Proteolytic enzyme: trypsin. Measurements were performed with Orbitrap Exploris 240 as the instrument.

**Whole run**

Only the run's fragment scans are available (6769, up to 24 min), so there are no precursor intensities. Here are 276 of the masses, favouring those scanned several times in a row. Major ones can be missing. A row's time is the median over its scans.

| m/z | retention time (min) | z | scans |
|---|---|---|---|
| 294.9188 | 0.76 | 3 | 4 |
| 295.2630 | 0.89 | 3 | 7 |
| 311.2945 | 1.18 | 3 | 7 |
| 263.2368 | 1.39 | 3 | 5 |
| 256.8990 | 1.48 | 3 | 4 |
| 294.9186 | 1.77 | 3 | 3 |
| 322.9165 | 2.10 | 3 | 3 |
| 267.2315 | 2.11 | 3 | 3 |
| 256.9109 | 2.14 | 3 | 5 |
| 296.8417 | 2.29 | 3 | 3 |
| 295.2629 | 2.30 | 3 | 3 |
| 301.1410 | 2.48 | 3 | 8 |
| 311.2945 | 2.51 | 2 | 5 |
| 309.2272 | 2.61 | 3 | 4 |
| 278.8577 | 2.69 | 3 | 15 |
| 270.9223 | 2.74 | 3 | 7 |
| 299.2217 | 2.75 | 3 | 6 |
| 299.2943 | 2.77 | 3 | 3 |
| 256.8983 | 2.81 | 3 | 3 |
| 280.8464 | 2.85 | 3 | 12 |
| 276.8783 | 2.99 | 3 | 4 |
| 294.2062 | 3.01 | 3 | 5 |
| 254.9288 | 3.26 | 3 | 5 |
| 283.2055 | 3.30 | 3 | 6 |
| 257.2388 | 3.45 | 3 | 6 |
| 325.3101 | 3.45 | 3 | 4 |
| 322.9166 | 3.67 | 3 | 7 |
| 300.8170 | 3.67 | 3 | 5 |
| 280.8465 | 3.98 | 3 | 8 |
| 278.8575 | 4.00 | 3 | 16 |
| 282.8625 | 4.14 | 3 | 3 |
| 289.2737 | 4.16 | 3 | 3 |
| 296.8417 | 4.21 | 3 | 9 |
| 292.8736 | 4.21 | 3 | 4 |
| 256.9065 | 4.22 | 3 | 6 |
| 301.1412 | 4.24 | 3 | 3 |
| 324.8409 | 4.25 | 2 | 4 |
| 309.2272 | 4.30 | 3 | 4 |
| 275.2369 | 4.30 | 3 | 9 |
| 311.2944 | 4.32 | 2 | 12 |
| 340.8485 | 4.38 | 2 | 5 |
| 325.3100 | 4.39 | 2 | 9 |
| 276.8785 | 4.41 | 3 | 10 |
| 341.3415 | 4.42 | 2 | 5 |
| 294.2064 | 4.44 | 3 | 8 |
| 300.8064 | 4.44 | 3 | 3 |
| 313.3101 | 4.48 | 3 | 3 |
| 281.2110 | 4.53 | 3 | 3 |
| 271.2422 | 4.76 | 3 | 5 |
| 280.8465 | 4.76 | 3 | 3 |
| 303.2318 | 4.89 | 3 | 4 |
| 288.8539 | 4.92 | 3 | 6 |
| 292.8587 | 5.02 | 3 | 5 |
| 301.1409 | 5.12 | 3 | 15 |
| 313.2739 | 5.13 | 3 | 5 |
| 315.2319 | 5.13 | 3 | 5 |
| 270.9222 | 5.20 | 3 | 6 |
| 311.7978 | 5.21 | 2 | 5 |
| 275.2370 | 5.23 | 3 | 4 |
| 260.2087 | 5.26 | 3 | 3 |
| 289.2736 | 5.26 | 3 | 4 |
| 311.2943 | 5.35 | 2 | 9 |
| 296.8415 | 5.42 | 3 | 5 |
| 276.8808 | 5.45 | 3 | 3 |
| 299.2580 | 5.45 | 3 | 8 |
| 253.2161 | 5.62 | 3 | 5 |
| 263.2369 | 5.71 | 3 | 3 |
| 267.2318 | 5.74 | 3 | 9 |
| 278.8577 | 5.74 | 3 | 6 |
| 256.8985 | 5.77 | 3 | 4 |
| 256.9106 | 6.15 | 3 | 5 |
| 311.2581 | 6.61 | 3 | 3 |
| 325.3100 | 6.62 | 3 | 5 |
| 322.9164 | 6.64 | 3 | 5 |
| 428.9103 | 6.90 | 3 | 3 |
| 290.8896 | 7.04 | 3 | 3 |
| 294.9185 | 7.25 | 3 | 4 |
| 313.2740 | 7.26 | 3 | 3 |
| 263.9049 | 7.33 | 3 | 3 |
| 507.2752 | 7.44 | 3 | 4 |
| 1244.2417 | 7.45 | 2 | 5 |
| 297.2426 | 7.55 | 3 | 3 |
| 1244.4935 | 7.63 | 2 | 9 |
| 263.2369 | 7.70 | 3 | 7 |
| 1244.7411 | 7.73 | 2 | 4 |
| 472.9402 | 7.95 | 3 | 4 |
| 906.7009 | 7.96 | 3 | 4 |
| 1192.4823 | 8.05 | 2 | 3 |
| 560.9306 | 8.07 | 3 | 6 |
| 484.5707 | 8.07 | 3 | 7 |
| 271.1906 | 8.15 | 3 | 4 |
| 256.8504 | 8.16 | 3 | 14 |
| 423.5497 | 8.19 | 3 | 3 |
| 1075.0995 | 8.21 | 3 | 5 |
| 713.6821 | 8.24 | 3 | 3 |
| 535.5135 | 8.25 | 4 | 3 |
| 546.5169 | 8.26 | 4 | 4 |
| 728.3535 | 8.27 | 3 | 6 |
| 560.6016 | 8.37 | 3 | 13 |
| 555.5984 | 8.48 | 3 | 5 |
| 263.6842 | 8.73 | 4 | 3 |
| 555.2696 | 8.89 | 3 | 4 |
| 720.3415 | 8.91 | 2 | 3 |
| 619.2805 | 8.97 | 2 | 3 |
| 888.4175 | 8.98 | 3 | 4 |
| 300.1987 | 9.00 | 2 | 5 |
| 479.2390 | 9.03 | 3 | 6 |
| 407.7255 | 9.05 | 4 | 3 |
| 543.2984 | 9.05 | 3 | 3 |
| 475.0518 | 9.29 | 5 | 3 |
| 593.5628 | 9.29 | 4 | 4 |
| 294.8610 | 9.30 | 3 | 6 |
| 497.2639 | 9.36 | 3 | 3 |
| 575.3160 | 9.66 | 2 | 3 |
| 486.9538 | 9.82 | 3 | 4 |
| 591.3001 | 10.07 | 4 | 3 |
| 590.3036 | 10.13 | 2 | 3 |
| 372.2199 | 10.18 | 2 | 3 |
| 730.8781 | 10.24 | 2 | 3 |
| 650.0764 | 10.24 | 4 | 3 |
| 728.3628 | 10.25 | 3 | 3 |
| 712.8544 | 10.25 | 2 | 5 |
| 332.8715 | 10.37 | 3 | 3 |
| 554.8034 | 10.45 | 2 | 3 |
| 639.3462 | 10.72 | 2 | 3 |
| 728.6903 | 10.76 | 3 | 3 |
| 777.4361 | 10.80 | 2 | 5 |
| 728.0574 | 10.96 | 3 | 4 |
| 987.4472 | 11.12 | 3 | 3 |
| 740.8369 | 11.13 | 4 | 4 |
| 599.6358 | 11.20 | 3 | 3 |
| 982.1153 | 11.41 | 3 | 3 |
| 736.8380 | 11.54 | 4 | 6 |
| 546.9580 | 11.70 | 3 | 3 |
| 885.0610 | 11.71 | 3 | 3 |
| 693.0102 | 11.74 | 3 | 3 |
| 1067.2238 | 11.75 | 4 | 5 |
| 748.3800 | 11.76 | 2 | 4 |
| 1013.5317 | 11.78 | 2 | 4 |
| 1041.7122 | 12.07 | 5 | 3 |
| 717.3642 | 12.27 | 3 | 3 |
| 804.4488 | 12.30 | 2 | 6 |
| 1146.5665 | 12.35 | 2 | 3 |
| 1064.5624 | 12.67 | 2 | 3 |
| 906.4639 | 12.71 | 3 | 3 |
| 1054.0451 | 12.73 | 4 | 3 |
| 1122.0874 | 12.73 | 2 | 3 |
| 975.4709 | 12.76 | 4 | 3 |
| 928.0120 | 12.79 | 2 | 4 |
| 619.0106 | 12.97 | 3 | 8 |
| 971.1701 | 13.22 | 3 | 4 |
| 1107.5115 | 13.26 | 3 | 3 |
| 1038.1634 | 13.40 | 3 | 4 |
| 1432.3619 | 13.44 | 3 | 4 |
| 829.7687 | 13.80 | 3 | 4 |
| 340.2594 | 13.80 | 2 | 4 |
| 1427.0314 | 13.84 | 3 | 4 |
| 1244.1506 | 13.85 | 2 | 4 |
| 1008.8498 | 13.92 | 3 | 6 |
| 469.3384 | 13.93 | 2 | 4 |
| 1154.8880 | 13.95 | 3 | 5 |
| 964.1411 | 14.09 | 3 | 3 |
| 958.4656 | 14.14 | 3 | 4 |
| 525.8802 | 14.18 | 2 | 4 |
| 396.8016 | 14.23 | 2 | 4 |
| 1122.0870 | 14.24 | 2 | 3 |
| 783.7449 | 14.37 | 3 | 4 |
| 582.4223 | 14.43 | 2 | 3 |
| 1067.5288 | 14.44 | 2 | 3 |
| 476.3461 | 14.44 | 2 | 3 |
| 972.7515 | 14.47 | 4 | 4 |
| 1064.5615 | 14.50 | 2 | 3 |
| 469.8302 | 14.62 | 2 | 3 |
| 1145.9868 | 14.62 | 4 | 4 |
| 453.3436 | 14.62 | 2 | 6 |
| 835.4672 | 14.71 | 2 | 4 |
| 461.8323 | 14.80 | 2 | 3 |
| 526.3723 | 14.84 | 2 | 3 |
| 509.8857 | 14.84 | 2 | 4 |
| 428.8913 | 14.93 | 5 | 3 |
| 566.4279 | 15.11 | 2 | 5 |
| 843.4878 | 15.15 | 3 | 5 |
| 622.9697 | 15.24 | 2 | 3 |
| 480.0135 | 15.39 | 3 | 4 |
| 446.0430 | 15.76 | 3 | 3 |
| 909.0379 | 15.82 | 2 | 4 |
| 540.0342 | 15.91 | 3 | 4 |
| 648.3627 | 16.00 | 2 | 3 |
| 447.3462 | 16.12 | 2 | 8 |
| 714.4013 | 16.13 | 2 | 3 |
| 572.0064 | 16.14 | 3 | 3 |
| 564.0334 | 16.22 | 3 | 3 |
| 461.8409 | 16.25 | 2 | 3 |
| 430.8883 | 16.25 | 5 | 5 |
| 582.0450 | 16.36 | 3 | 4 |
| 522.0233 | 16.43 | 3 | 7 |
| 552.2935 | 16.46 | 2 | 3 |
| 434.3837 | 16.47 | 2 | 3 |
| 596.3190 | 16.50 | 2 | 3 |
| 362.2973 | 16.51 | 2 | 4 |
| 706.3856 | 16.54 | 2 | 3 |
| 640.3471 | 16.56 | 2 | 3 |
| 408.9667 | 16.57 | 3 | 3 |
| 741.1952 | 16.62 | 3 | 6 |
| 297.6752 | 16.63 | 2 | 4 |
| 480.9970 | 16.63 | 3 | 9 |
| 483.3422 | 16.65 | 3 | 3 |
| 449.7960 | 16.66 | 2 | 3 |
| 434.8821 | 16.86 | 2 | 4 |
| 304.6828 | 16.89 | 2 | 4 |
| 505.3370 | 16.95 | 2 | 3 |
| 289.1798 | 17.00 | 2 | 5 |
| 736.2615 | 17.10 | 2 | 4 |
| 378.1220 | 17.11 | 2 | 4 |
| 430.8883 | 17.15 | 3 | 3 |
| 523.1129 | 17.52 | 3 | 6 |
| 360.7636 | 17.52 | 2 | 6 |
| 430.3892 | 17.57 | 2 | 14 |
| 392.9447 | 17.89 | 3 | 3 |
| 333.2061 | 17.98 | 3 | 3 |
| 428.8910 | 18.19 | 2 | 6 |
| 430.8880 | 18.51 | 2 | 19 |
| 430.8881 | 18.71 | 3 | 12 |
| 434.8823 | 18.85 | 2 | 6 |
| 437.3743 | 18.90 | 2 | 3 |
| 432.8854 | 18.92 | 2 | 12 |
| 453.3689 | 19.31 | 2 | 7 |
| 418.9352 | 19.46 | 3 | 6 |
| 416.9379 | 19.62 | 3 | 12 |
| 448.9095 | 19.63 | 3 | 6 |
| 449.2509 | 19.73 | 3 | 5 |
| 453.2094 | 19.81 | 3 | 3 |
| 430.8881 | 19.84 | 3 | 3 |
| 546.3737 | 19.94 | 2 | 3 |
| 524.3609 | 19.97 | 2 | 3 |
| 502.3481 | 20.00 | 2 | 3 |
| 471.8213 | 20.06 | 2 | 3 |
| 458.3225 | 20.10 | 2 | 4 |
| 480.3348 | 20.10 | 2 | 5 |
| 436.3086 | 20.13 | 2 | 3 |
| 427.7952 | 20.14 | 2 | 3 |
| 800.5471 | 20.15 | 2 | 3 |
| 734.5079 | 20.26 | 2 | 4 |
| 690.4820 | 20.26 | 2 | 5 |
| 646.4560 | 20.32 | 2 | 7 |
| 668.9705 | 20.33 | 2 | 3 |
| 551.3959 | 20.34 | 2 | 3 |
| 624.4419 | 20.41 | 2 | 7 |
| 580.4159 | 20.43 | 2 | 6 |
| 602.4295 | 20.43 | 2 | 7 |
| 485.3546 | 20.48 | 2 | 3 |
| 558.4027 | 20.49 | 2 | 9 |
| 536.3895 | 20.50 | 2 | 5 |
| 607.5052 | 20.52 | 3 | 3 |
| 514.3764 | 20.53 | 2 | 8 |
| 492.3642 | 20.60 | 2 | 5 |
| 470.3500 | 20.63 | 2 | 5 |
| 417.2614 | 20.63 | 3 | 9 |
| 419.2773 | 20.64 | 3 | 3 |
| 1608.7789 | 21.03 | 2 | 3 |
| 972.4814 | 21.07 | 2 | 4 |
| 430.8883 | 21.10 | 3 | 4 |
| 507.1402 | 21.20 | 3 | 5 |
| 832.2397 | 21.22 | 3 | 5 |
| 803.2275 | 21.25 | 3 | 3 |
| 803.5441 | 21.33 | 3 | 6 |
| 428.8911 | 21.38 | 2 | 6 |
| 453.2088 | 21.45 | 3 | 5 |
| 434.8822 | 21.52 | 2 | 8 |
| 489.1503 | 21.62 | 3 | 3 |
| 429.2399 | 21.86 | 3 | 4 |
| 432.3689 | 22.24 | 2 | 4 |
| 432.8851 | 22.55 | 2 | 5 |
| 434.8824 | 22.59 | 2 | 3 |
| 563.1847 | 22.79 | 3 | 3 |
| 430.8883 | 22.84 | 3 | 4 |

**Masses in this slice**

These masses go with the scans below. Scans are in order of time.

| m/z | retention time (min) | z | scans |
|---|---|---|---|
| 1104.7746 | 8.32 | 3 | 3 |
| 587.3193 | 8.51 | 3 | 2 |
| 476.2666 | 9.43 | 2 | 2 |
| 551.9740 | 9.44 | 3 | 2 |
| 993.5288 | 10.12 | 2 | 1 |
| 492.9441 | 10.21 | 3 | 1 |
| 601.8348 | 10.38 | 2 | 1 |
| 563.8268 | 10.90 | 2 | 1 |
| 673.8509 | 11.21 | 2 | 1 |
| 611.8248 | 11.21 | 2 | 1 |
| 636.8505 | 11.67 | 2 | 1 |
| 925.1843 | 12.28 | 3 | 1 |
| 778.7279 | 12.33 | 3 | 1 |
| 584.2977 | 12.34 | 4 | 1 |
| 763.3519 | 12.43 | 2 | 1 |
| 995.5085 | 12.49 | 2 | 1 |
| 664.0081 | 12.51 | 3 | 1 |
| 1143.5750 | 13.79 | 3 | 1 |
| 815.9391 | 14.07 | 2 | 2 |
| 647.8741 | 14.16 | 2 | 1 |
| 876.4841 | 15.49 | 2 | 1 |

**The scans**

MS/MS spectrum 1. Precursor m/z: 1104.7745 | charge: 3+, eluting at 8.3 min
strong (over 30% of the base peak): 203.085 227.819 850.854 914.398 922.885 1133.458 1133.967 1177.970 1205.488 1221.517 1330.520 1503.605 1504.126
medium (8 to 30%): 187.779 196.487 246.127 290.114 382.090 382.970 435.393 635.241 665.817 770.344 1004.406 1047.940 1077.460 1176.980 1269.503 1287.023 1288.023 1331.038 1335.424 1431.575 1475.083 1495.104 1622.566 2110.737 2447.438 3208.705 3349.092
Explained peaks:
770.344: y8
914.398: y10 +GS
1077.460: y11 +Y
1221.517: y13 +GS
850.854: y20++
922.885: y22++ +GS
1004.406: y23++ +Y
1047.940: y24++ +S
1133.458: y27++ +GGG
1176.980: y28++ +S
1205.488: y29++ +G
1287.023: y30++ +Y
290.114: b3-H2O
635.241: b8-H2O
1133.967: y27++ iso1
Putative peptide: GSYGSGGSSYGSGGGSYGSGGGGGGHGSYGSGSSSGGYR (prob. 0.90)

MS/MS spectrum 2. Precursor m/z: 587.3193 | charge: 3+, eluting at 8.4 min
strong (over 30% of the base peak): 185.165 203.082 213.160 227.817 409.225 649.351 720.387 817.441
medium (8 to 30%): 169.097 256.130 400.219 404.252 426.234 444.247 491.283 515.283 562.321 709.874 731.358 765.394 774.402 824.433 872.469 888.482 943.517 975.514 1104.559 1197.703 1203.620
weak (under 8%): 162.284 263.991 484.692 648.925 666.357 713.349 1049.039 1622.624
Explained peaks:
404.252: y4
491.283: y5 +S
562.321: y6 +A
649.351: y7 +S
720.387: y8 +A
817.441: y9 +P
409.225: y9++
888.482: y10 +A
975.514: y11 +S
1104.559: y12 +E
1203.620: y13 +V
666.357: y14++ +K
709.874: y15++ +S
774.402: y16++ +E
213.160: b2 +LV
872.469: b8
943.517: b9 +A
400.219: y9-H2O++
765.394: y16-H2O++
185.165: a2
169.097: internal AP
256.130: internal SAP
444.247: internal VESK
Putative peptide: LVESKVESAPASASSGLK (prob. 0.99)

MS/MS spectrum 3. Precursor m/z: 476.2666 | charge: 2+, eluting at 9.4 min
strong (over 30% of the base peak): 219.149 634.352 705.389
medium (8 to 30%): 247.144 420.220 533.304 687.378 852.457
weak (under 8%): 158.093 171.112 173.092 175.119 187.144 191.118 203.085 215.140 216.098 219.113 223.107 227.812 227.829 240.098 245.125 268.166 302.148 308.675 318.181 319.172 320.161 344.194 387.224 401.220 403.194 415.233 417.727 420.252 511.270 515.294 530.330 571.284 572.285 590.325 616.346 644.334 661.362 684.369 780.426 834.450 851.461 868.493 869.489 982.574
Explained peaks:
175.119: y1 +R
319.172: y3 +GS
420.220: y4 +T
533.304: y5 +I
634.352: y6 +T
705.389: y7 +A
852.457: y8 +F
247.144: b2 +VF
318.181: b3 +A
158.093: y1-NH3
245.125: y2-NH3
302.148: y3-NH3
403.194: y4-NH3
515.294: y5-H2O
616.346: y6-H2O
308.675: y6-H2O++
687.378: y7-H2O
344.194: y7-H2O++
834.450: y8-H2O
417.727: y8-H2O++
401.220: b4-H2O
219.149: a2
173.092: internal AT
187.144: internal TI-CO
191.118: internal FA-CO
215.140: internal TI
219.113: internal FA
320.161: internal FAT
387.224: internal ATIT
Putative peptide: VFATITGSR (prob. 0.99)

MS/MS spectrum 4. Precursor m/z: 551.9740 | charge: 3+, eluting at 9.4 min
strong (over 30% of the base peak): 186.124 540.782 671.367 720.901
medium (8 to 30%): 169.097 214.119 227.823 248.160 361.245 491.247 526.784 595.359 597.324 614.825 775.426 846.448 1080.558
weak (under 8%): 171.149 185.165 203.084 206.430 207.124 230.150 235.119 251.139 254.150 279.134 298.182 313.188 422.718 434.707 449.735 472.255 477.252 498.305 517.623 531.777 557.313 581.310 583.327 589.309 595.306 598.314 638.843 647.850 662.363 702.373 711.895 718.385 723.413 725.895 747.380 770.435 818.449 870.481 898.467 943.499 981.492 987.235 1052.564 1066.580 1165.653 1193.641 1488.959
Explained peaks:
248.160: y2 +TK
361.245: y3 +I
498.305: y4 +H
595.359: y5 +P
298.182: y5++
723.413: y7 +GA
870.481: y8 +F
557.313: y10++ +RS
614.825: y11++ +D
671.367: y12++ +I
720.901: y13++ +V
770.435: y14++ +V
214.119: b2 +NV
313.188: b3 +V
230.150: y2-H2O
662.363: y12-H2O++
711.895: y13-H2O++
186.124: a2
169.097: internal AP
207.124: internal PH-CO
235.119: internal PH
Putative peptide: NVVIDRSFGAPHITK (prob. 0.99)

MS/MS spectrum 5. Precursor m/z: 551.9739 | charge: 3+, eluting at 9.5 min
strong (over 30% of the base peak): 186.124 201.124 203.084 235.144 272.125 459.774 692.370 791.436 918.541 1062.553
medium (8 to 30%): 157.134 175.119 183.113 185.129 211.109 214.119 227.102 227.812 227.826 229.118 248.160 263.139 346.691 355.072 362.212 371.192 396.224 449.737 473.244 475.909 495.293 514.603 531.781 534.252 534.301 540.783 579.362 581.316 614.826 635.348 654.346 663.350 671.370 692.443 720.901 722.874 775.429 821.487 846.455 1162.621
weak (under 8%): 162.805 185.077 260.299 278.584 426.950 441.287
The same precursor as scan 4 and at about the same time. The peaks in common include that scan's b2, y2, y11++, y12++ and y13++.
Explained peaks:
248.160: y2 +TK
362.212: y7++
614.826: y11++
671.370: y12++ +I
720.901: y13++ +V
214.119: b2 +NV
186.124: a2
Putative peptide: NVVIDRSFGAPHITK (prob. 0.90)

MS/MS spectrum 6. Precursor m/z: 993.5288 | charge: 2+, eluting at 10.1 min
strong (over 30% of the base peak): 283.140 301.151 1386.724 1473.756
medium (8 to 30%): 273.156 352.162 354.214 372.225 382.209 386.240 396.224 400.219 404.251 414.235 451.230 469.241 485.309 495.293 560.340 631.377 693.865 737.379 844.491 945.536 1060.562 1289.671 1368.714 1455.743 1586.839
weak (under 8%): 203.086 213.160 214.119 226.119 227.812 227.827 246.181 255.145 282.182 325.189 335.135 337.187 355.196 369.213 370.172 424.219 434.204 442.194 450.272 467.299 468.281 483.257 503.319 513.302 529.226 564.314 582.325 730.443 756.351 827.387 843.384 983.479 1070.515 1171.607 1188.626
Explained peaks:
246.181: y2 +VK
404.251: y4 +GT
503.319: y5 +V
560.340: y6 +G
631.377: y7 +A
730.443: y8 +V
844.491: y9 +N
945.536: y10 +T
1060.562: y11 +D
1188.626: y12 +Q
1289.671: y13 +T
1386.724: y14 +P
693.865: y14++
1473.756: y15 +S
737.379: y15++
1586.839: y16 +I
214.119: b3 +VGG
301.151: b4 +S
400.219: b5 +V
513.302: b6 +I
386.240: y4-H2O
485.309: y5-H2O
1368.714: y14-H2O
1455.743: y15-H2O
283.140: b4-H2O
382.209: b5-H2O
495.293: b6-H2O
582.325: b7-H2O
273.156: a4
372.225: a5
213.160: internal VI
442.194: internal PTQD
Putative peptide: VGGSVISPTQDTNVAGVGTVK (prob. 0.99)

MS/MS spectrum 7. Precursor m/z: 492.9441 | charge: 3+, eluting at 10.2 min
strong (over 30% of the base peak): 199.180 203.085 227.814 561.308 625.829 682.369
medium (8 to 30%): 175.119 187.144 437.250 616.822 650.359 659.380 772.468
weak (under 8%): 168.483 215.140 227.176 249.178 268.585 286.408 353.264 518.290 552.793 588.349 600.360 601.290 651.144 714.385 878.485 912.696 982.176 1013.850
Explained peaks:
175.119: y1 +R
437.250: y3 +VY
650.359: y5 +NV
878.485: y7 +LD
561.308: y9++ +SR
625.829: y10++ +E
682.369: y11++ +L
227.176: b2 +LL
552.793: y9-NH3++
616.822: y10-H2O++
199.180: a2
Putative peptide: LLESRLDNVVYR (prob. 0.99)

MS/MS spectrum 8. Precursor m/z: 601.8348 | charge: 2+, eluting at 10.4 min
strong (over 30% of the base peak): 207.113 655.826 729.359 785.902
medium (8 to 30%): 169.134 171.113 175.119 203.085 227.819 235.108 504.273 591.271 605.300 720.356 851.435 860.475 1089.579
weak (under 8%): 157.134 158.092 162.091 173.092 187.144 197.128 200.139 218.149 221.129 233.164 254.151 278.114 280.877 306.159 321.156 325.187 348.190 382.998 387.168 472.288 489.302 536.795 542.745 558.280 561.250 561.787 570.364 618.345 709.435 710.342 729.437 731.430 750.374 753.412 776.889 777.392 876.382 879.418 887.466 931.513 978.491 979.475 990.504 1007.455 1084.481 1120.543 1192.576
Explained peaks:
218.149: y2 +AK
489.302: y5 +SAI
618.345: y6 +E
731.430: y7 +I
860.475: y8 +E
931.513: y9 +A
1089.579: y11 +GT
171.113: b2 +IG
200.139: y2-H2O
254.151: b3-H2O
325.187: b4-H2O
Putative peptide: IGTAEIESAIAK (prob. 0.90)
Another precursor seems to contribute: GITINTSHVEYDSPIR [z=3] - y1 175.119, y4 472.288, y6 750.374, y7 879.418, y8 978.491

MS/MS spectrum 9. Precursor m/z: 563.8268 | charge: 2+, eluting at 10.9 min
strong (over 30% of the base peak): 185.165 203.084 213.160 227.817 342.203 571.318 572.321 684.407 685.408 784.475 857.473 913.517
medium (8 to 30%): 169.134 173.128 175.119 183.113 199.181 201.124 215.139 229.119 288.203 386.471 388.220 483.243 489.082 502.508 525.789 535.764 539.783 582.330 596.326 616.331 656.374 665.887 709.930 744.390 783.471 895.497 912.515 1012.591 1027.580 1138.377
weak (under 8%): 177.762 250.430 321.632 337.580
Explained peaks:
388.220: y4
616.331: y6 +DI
744.390: y7 +Q
857.473: y8 +L
1027.580: y10 +GI
Putative peptide: VGILQDISGPK (prob. 0.90)

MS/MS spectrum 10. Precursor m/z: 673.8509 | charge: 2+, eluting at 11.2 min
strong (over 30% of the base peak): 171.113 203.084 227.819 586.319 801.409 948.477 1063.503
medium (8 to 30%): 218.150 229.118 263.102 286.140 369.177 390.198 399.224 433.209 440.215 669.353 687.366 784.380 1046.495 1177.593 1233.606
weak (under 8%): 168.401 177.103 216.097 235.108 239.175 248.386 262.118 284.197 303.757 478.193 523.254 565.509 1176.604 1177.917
Explained peaks:
218.150: y2 +AK
390.198: y4 +GD
586.319: y6 +PV
687.366: y7 +T
801.409: y8 +N
948.477: y9 +F
1063.503: y10 +D
1233.606: y12 +GL
171.113: b2 +IG
284.197: b3 +L
399.224: b4 +D
669.353: y7-H2O
784.380: y8-NH3
523.254: y10-H2O++
216.097: internal NT
229.118: internal LD
235.108: internal DF-CO
262.118: internal FN
263.102: internal DF
286.140: internal GLD
369.177: internal PVGD
433.209: internal GLDF
440.215: internal PVGDA
478.193: internal DFNT
Putative peptide: IGLDFNTPVGDAK (prob. 0.99)

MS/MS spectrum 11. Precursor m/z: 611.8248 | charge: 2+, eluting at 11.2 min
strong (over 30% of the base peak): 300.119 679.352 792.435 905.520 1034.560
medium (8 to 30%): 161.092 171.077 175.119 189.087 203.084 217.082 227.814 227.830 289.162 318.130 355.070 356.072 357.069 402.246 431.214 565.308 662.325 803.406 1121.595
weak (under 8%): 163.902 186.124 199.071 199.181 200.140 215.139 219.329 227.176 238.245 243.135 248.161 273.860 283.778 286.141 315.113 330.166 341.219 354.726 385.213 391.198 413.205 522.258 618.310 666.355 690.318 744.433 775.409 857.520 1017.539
Explained peaks:
175.119: y1 +R
289.162: y2 +N
402.246: y3 +L
565.308: y4 +Y
679.352: y5 +N
792.435: y6 +L
905.520: y7 +L
1034.560: y8 +E
1121.595: y9 +S
189.087: b2 +TS
318.130: b3 +E
431.214: b4 +L
662.325: y5-NH3
775.409: y6-NH3
1017.539: y8-NH3
171.077: b2-H2O
300.119: b3-H2O
413.205: b4-H2O
161.092: a2
199.071: internal SE-H2O
199.181: internal LL-CO
215.139: internal EL-CO
217.082: internal SE
227.176: internal LL
243.135: internal EL
330.166: internal SEL
341.219: internal LLN
391.198: internal LNY
Putative peptide: TSELLNYLNR (prob. 0.99)

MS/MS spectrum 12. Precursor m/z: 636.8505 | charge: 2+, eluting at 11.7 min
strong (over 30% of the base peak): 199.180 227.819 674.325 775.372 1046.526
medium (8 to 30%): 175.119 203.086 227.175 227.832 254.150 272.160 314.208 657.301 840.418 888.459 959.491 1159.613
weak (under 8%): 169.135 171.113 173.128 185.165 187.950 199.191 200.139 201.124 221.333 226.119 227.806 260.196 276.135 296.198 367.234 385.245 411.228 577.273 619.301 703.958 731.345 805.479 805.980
Explained peaks:
175.119: y1 +R
577.273: y4 +WTD
674.325: y5 +P
775.372: y6 +T
888.459: y7 +I
959.491: y8 +A
1046.526: y9 +S
1159.613: y10 +L
227.175: b2 +IL
314.208: b3 +S
385.245: b4 +A
657.301: y5-NH3
296.198: b3-H2O
367.234: b4-H2O
199.180: a2
173.128: internal LS-CO
201.124: internal LS
254.150: internal LSA-H2O
272.160: internal LSA
Putative peptide: ILSAITPWTDR (prob. 0.99)

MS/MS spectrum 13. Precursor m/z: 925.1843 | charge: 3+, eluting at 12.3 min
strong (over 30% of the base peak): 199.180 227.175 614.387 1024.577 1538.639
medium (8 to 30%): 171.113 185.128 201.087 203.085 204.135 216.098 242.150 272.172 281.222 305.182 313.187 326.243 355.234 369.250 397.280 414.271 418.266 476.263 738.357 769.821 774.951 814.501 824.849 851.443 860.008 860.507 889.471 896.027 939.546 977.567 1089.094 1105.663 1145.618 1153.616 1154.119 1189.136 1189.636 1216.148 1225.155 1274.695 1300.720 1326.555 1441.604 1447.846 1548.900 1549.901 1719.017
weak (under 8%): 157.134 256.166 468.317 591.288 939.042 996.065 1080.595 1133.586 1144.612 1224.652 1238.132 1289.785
Explained peaks:
204.135: y2 +GK
305.182: y3 +T
418.266: y4 +L
614.387: y6 +PV
814.501: y8 +SL
977.567: y9 +Y
1105.663: y10 +K
1289.785: y12 +AI
1447.846: y14 +GT
1548.900: y15 +T
774.951: y15++
1719.017: y17 +GI
860.008: y17++
939.042: y19++ +SA
996.065: y20++ +N
1024.577: y21++ +G
1089.094: y22++ +E
1153.616: y23++ +E
1189.136: y24++ +A
1224.652: y25++ +A
227.175: b2 +LL
326.243: b3 +V
397.280: b4 +A
468.317: b5 +A
355.234: y7-H2O++
1144.612: y23-H2O++
1216.148: y25-NH3++
199.180: a2
157.134: internal AI-CO
171.113: internal VA
185.128: internal AI
201.087: internal AE
216.098: internal SAG
242.150: internal VAA
414.271: internal TAIK
860.507: y17++ iso1
939.546: y19++ iso1
1154.119: y23++ iso1
1189.636: y24++ iso1
1549.901: y15 iso1
Putative peptide: LLVAAEEGNSAGITGTAIKYSLPVLTGK (prob. 0.99)

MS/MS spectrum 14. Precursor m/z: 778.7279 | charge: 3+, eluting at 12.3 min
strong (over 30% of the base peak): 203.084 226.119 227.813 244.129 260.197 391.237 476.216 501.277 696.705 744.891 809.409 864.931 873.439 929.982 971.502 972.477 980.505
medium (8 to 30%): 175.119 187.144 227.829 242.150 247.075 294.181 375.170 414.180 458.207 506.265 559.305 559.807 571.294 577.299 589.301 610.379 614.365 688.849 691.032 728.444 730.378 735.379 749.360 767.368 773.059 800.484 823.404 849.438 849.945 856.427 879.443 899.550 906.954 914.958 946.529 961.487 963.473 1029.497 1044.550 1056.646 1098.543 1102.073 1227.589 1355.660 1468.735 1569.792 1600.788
Explained peaks:
260.197: y2 +LK
391.237: y3 +M
506.265: y4 +D
577.299: y5 +A
559.305: y10++
744.891: y13++ +LEE
809.409: y14++ +E
873.439: y15++ +Q
929.982: y16++ +L
980.505: y17++ +T
1044.550: y18++ +K
696.705: y18+++
1102.073: y19++ +D
247.075: b2 +MD
375.170: b3 +K
476.216: b4 +T
589.301: b5 +L
879.443: b15++
914.958: b16++ +A
972.477: b17++ +D
1600.788: y14-NH3
864.931: y15-NH3++
971.502: y17-H2O++
458.207: b4-H2O
571.294: b5-H2O
963.473: b17-H2O++
773.059: prec-NH3+++
242.150: internal LQ
244.129: internal DK
559.807: y10++ iso1
Putative peptide: MDKTLQELEEERAAIADMLK (prob. 0.99)

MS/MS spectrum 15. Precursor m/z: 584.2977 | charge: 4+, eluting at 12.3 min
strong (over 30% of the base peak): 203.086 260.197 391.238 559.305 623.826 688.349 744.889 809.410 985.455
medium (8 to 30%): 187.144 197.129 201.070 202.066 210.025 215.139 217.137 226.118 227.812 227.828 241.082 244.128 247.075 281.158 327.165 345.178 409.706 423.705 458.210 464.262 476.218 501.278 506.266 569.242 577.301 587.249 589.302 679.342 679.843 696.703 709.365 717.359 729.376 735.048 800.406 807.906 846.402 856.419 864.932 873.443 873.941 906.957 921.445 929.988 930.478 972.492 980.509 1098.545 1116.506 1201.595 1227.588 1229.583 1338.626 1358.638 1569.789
The same neutral mass as scan 14, in a different charge state and at about the same time. The peaks in common include that scan's y5, y10++, y13++, y14++, y15++, y16++, y17++ and y18+++.
Explained peaks:
260.197: y2 +LK
391.238: y3 +M
506.266: y4 +D
577.301: y5 +A
559.305: y10++
623.826: y11++ +E
688.349: y12++ +E
744.889: y13++ +L
809.410: y14++ +E
873.443: y15++ +Q
929.988: y16++ +L
980.509: y17++ +T
696.703: y18+++ +K
735.048: y19+++ +D
247.075: b2 +MD
476.218: b4 +KT
589.302: b5 +L
717.359: b6 +Q
846.402: b7 +E
423.705: b7++
679.342: y12-H2O++
800.406: y14-H2O++
864.932: y15-NH3++
458.210: b4-H2O
187.144: internal TL-CO
197.129: internal TL-H2O
215.139: internal TL
244.128: internal DK
327.165: internal DKT-H2O
345.178: internal DKT
679.843: y12-H2O++ iso1
873.941: y15++ iso1
Putative peptide: MDKTLQELEEERAAIADMLK (prob. 0.99)

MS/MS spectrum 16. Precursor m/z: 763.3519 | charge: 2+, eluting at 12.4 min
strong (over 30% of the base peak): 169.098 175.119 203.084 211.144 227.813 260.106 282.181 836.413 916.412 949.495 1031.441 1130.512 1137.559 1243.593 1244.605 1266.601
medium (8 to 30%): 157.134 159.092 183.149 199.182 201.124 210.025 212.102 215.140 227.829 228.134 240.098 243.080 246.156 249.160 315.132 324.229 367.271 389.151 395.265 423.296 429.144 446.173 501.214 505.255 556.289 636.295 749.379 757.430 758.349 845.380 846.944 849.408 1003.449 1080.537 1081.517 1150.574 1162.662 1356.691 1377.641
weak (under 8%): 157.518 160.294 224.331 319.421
Explained peaks:
175.119: y1 +R
246.156: y2 +A
505.255: y4 +QM
636.295: y5 +M
749.379: y6 +L
836.413: y7 +S
949.495: y8 +L
1080.537: y9 +M
1137.559: y10 +G
1266.601: y11 +E
260.106: b2 +MQ
389.151: b3 +E
446.173: b4 +G
1377.641: y12-NH3
243.080: b2-NH3
429.144: b4-NH3
1003.449: b9-H2O
315.132: internal QEG
Putative peptide: MQEGMLSLMQMAR (prob. 0.99)

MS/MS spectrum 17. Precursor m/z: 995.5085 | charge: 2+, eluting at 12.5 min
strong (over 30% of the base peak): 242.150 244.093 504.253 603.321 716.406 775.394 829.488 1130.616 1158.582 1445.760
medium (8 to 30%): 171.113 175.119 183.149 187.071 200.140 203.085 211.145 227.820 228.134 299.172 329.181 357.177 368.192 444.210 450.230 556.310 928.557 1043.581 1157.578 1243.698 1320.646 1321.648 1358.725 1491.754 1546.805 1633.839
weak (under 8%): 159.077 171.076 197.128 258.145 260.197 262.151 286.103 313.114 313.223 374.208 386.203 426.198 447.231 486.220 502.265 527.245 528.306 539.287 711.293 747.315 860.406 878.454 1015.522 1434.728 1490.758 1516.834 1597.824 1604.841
Explained peaks:
175.119: y1 +R
262.151: y2 +S
447.231: y4 +GQ
504.253: y5 +G
603.321: y6 +V
716.406: y7 +L
829.488: y8 +I
928.557: y9 +V
1043.581: y10 +D
1130.616: y11 +S
1243.698: y12 +I
1358.725: y13 +D
1445.760: y14 +S
1546.805: y15 +T
1633.839: y16 +S
187.071: b2 +DA
244.093: b3 +G
357.177: b4 +L
444.210: b5 +S
747.315: b8 +TSD
860.406: b9 +I
426.198: b5-H2O
527.245: b6-H2O
159.077: a2
329.181: a4
171.113: internal GL
242.150: internal AGL
258.145: internal GLS
Putative peptide: DAGLSTSDISDVILVGGQSR (prob. 0.99)

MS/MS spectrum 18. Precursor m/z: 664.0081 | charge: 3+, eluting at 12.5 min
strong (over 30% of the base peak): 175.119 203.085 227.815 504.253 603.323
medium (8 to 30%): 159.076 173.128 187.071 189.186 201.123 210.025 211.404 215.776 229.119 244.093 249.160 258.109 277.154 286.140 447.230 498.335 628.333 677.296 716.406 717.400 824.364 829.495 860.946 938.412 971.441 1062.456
Same neutral mass as scan 17, at another charge and at about the same time. Shared peaks include scan 17's b2, b3, y1, y4, y5, y6, y7 and y8.
Explained peaks:
175.119: y1 +R
447.230: y4 +GQS
504.253: y5 +G
603.323: y6 +V
716.406: y7 +L
829.495: y8 +I
187.071: b2 +DA
244.093: b3 +G
1062.456: b11
159.076: a2
Putative peptide: DAGLSTSDISDVILVGGQSR (prob. 0.90)

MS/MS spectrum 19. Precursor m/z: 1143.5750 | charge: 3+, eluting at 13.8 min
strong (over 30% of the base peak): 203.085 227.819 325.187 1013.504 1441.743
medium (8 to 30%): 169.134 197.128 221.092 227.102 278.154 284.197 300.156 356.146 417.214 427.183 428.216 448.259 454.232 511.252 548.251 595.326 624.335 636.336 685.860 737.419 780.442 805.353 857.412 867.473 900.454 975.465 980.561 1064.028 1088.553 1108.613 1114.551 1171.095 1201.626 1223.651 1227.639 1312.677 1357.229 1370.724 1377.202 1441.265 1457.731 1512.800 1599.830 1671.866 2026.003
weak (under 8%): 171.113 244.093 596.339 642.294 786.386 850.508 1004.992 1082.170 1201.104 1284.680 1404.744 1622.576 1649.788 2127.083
Explained peaks:
278.154: y2 +MK
448.259: y4 +AV
595.326: y5 +F
780.442: y7 +GK
867.473: y8 +S
980.561: y9 +I
1108.613: y10 +Q
1223.651: y11 +D
1370.724: y12 +F
685.860: y12++
1441.743: y13 +A
1512.800: y14 +A
1599.830: y15 +S
900.454: y17++ +EA
2026.003: y19 +PE
1013.504: y19++
2127.083: y20 +T
1064.028: y20++
1114.551: y21++ +T
1171.095: y22++ +I
1227.639: y23++ +L
1312.677: y25++ +GI
1377.202: y26++ +E
221.092: b2 +YG
548.251: b5 +MPV
805.353: b7 +QE
975.465: b9 +GI
1088.553: b10 +L
1201.626: b11 +I
1004.992: y19-NH3++
203.085: b2-H2O
1284.680: b12-H2O
169.134: internal PV-CO
171.113: internal GI
197.128: internal PV
227.102: internal PE
244.093: internal DQ
284.197: internal GIL
300.156: internal EGI
325.187: internal PVQ
356.146: internal PEE
427.183: internal PEEA
428.216: internal QEGI
454.232: internal PVQE
511.252: internal PVQEG
624.335: internal PVQEGI
Putative peptide: YGMPVQEGILITTPEEASAAFDQISGKFAVMK (prob. 0.99)

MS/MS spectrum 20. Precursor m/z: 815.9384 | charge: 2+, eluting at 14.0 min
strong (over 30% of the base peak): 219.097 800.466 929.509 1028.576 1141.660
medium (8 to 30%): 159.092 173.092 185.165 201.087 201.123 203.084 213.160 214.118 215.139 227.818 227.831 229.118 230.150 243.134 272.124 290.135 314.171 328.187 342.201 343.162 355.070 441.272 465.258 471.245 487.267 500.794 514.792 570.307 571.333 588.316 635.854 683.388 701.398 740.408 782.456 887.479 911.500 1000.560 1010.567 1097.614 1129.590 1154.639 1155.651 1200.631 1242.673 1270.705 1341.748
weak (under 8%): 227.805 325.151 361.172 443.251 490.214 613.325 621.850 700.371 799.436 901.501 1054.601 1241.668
Explained peaks:
219.097: y2 +AE
290.135: y3 +A
361.172: y4 +A
490.214: y5 +E
230.150: b2 +TK
487.267: b4 +AW
588.316: b5 +T
701.398: b6 +L
800.466: b7 +V
929.509: b8 +E
465.258: b8++
1028.576: b9 +V
514.792: b9++
1141.660: b10 +I
571.333: b10++
1270.705: b11 +E
635.854: b11++
1341.748: b12 +A
201.087: y2-H2O
272.124: y3-H2O
343.162: y4-H2O
570.307: b5-H2O
683.388: b6-H2O
782.456: b7-H2O
911.500: b8-H2O
1010.567: b9-H2O
185.165: internal LV-CO
201.123: internal VE-CO
213.160: internal LV
214.118: internal AAA
215.139: internal TL
229.118: internal VE
243.134: internal IE
314.171: internal IEA
328.187: internal VEV
342.201: internal LVE
441.272: internal LVEV
443.251: internal TLVE
471.245: internal EVIE
159.092: W immonium
Putative peptide: TKAWTLVEVIEAAAE (prob. 0.99)

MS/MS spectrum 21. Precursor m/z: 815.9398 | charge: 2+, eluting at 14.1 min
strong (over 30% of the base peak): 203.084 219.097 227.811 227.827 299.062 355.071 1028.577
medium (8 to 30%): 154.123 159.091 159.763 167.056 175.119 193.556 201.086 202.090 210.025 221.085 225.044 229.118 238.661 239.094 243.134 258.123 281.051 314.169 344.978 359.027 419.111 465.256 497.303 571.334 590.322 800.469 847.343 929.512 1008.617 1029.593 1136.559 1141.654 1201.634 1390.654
Same precursor as scan 20 and at about the same time. Shared peaks include scan 20's b7, b8, b8++, b9, b10, b10++ and y2.
Explained peaks:
219.097: y2 +AE
800.469: b7
929.512: b8 +E
465.256: b8++
1028.577: b9 +V
1141.654: b10 +I
571.334: b10++
201.086: y2-H2O
314.169: internal IEA
159.091: W immonium
Putative peptide: TKAWTLVEVIEAAAE (prob. 0.90)

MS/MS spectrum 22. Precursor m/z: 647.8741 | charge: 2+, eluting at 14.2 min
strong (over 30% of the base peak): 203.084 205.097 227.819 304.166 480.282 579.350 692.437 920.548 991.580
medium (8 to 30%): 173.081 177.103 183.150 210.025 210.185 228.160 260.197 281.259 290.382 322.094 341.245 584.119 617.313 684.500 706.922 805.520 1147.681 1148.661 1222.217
Explained peaks:
260.197: y2 +LK
480.282: y4 +GY
579.350: y5 +V
692.437: y6 +I
805.520: y7 +I
920.548: y8 +D
991.580: y9 +A
1147.681: y11 +GV
205.097: b2 +FG
304.166: b3 +V
177.103: a2
Putative peptide: FGVADIIVGYLK (prob. 0.99)

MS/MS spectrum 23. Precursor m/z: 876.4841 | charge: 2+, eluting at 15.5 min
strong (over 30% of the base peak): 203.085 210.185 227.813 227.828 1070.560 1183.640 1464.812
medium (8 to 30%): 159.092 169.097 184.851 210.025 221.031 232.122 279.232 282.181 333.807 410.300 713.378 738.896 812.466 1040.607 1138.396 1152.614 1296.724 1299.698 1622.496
Explained peaks:
812.466: y6
1070.560: y8 +EE
1183.640: y9 +I
1296.724: y10 +L
1464.812: y12 +PA
1299.698: b12-H2O
282.181: internal PAL
Putative peptide: TSVPALIEEIYTFLR (prob. 0.90)

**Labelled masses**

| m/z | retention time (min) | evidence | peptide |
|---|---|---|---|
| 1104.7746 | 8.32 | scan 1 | GSYGSGGSSYGSGGGSYGSGGGGGGHGSYGSGSSSGGYR |
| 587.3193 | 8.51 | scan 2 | LVESKVESAPASASSGLK |
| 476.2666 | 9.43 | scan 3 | VFATITGSR |
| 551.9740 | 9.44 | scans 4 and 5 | NVVIDRSFGAPHITK |
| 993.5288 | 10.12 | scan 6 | VGGSVISPTQDTNVAGVGTVK |
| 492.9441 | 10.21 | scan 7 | LLESRLDNVVYR |
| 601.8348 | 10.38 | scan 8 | IGTAEIESAIAK |
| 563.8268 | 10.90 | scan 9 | VGILQDISGPK |
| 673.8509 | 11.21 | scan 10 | IGLDFNTPVGDAK |
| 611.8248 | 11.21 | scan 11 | TSELLNYLNR |
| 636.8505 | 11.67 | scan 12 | ILSAITPWTDR |
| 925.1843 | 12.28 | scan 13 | LLVAAEEGNSAGITGTAIKYSLPVLTGK |
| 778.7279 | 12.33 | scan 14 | MDKTLQELEEERAAIADMLK |
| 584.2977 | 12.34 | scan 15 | MDKTLQELEEERAAIADMLK |
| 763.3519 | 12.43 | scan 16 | MQEGMLSLMQMAR |
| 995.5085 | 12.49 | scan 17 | DAGLSTSDISDVILVGGQSR |
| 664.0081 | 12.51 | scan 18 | DAGLSTSDISDVILVGGQSR |
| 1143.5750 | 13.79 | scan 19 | YGMPVQEGILITTPEEASAAFDQISGKFAVMK |
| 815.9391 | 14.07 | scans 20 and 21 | TKAWTLVEVIEAAAE |
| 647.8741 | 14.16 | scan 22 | FGVADIIVGYLK |
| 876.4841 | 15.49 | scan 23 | TSVPALIEEIYTFLR |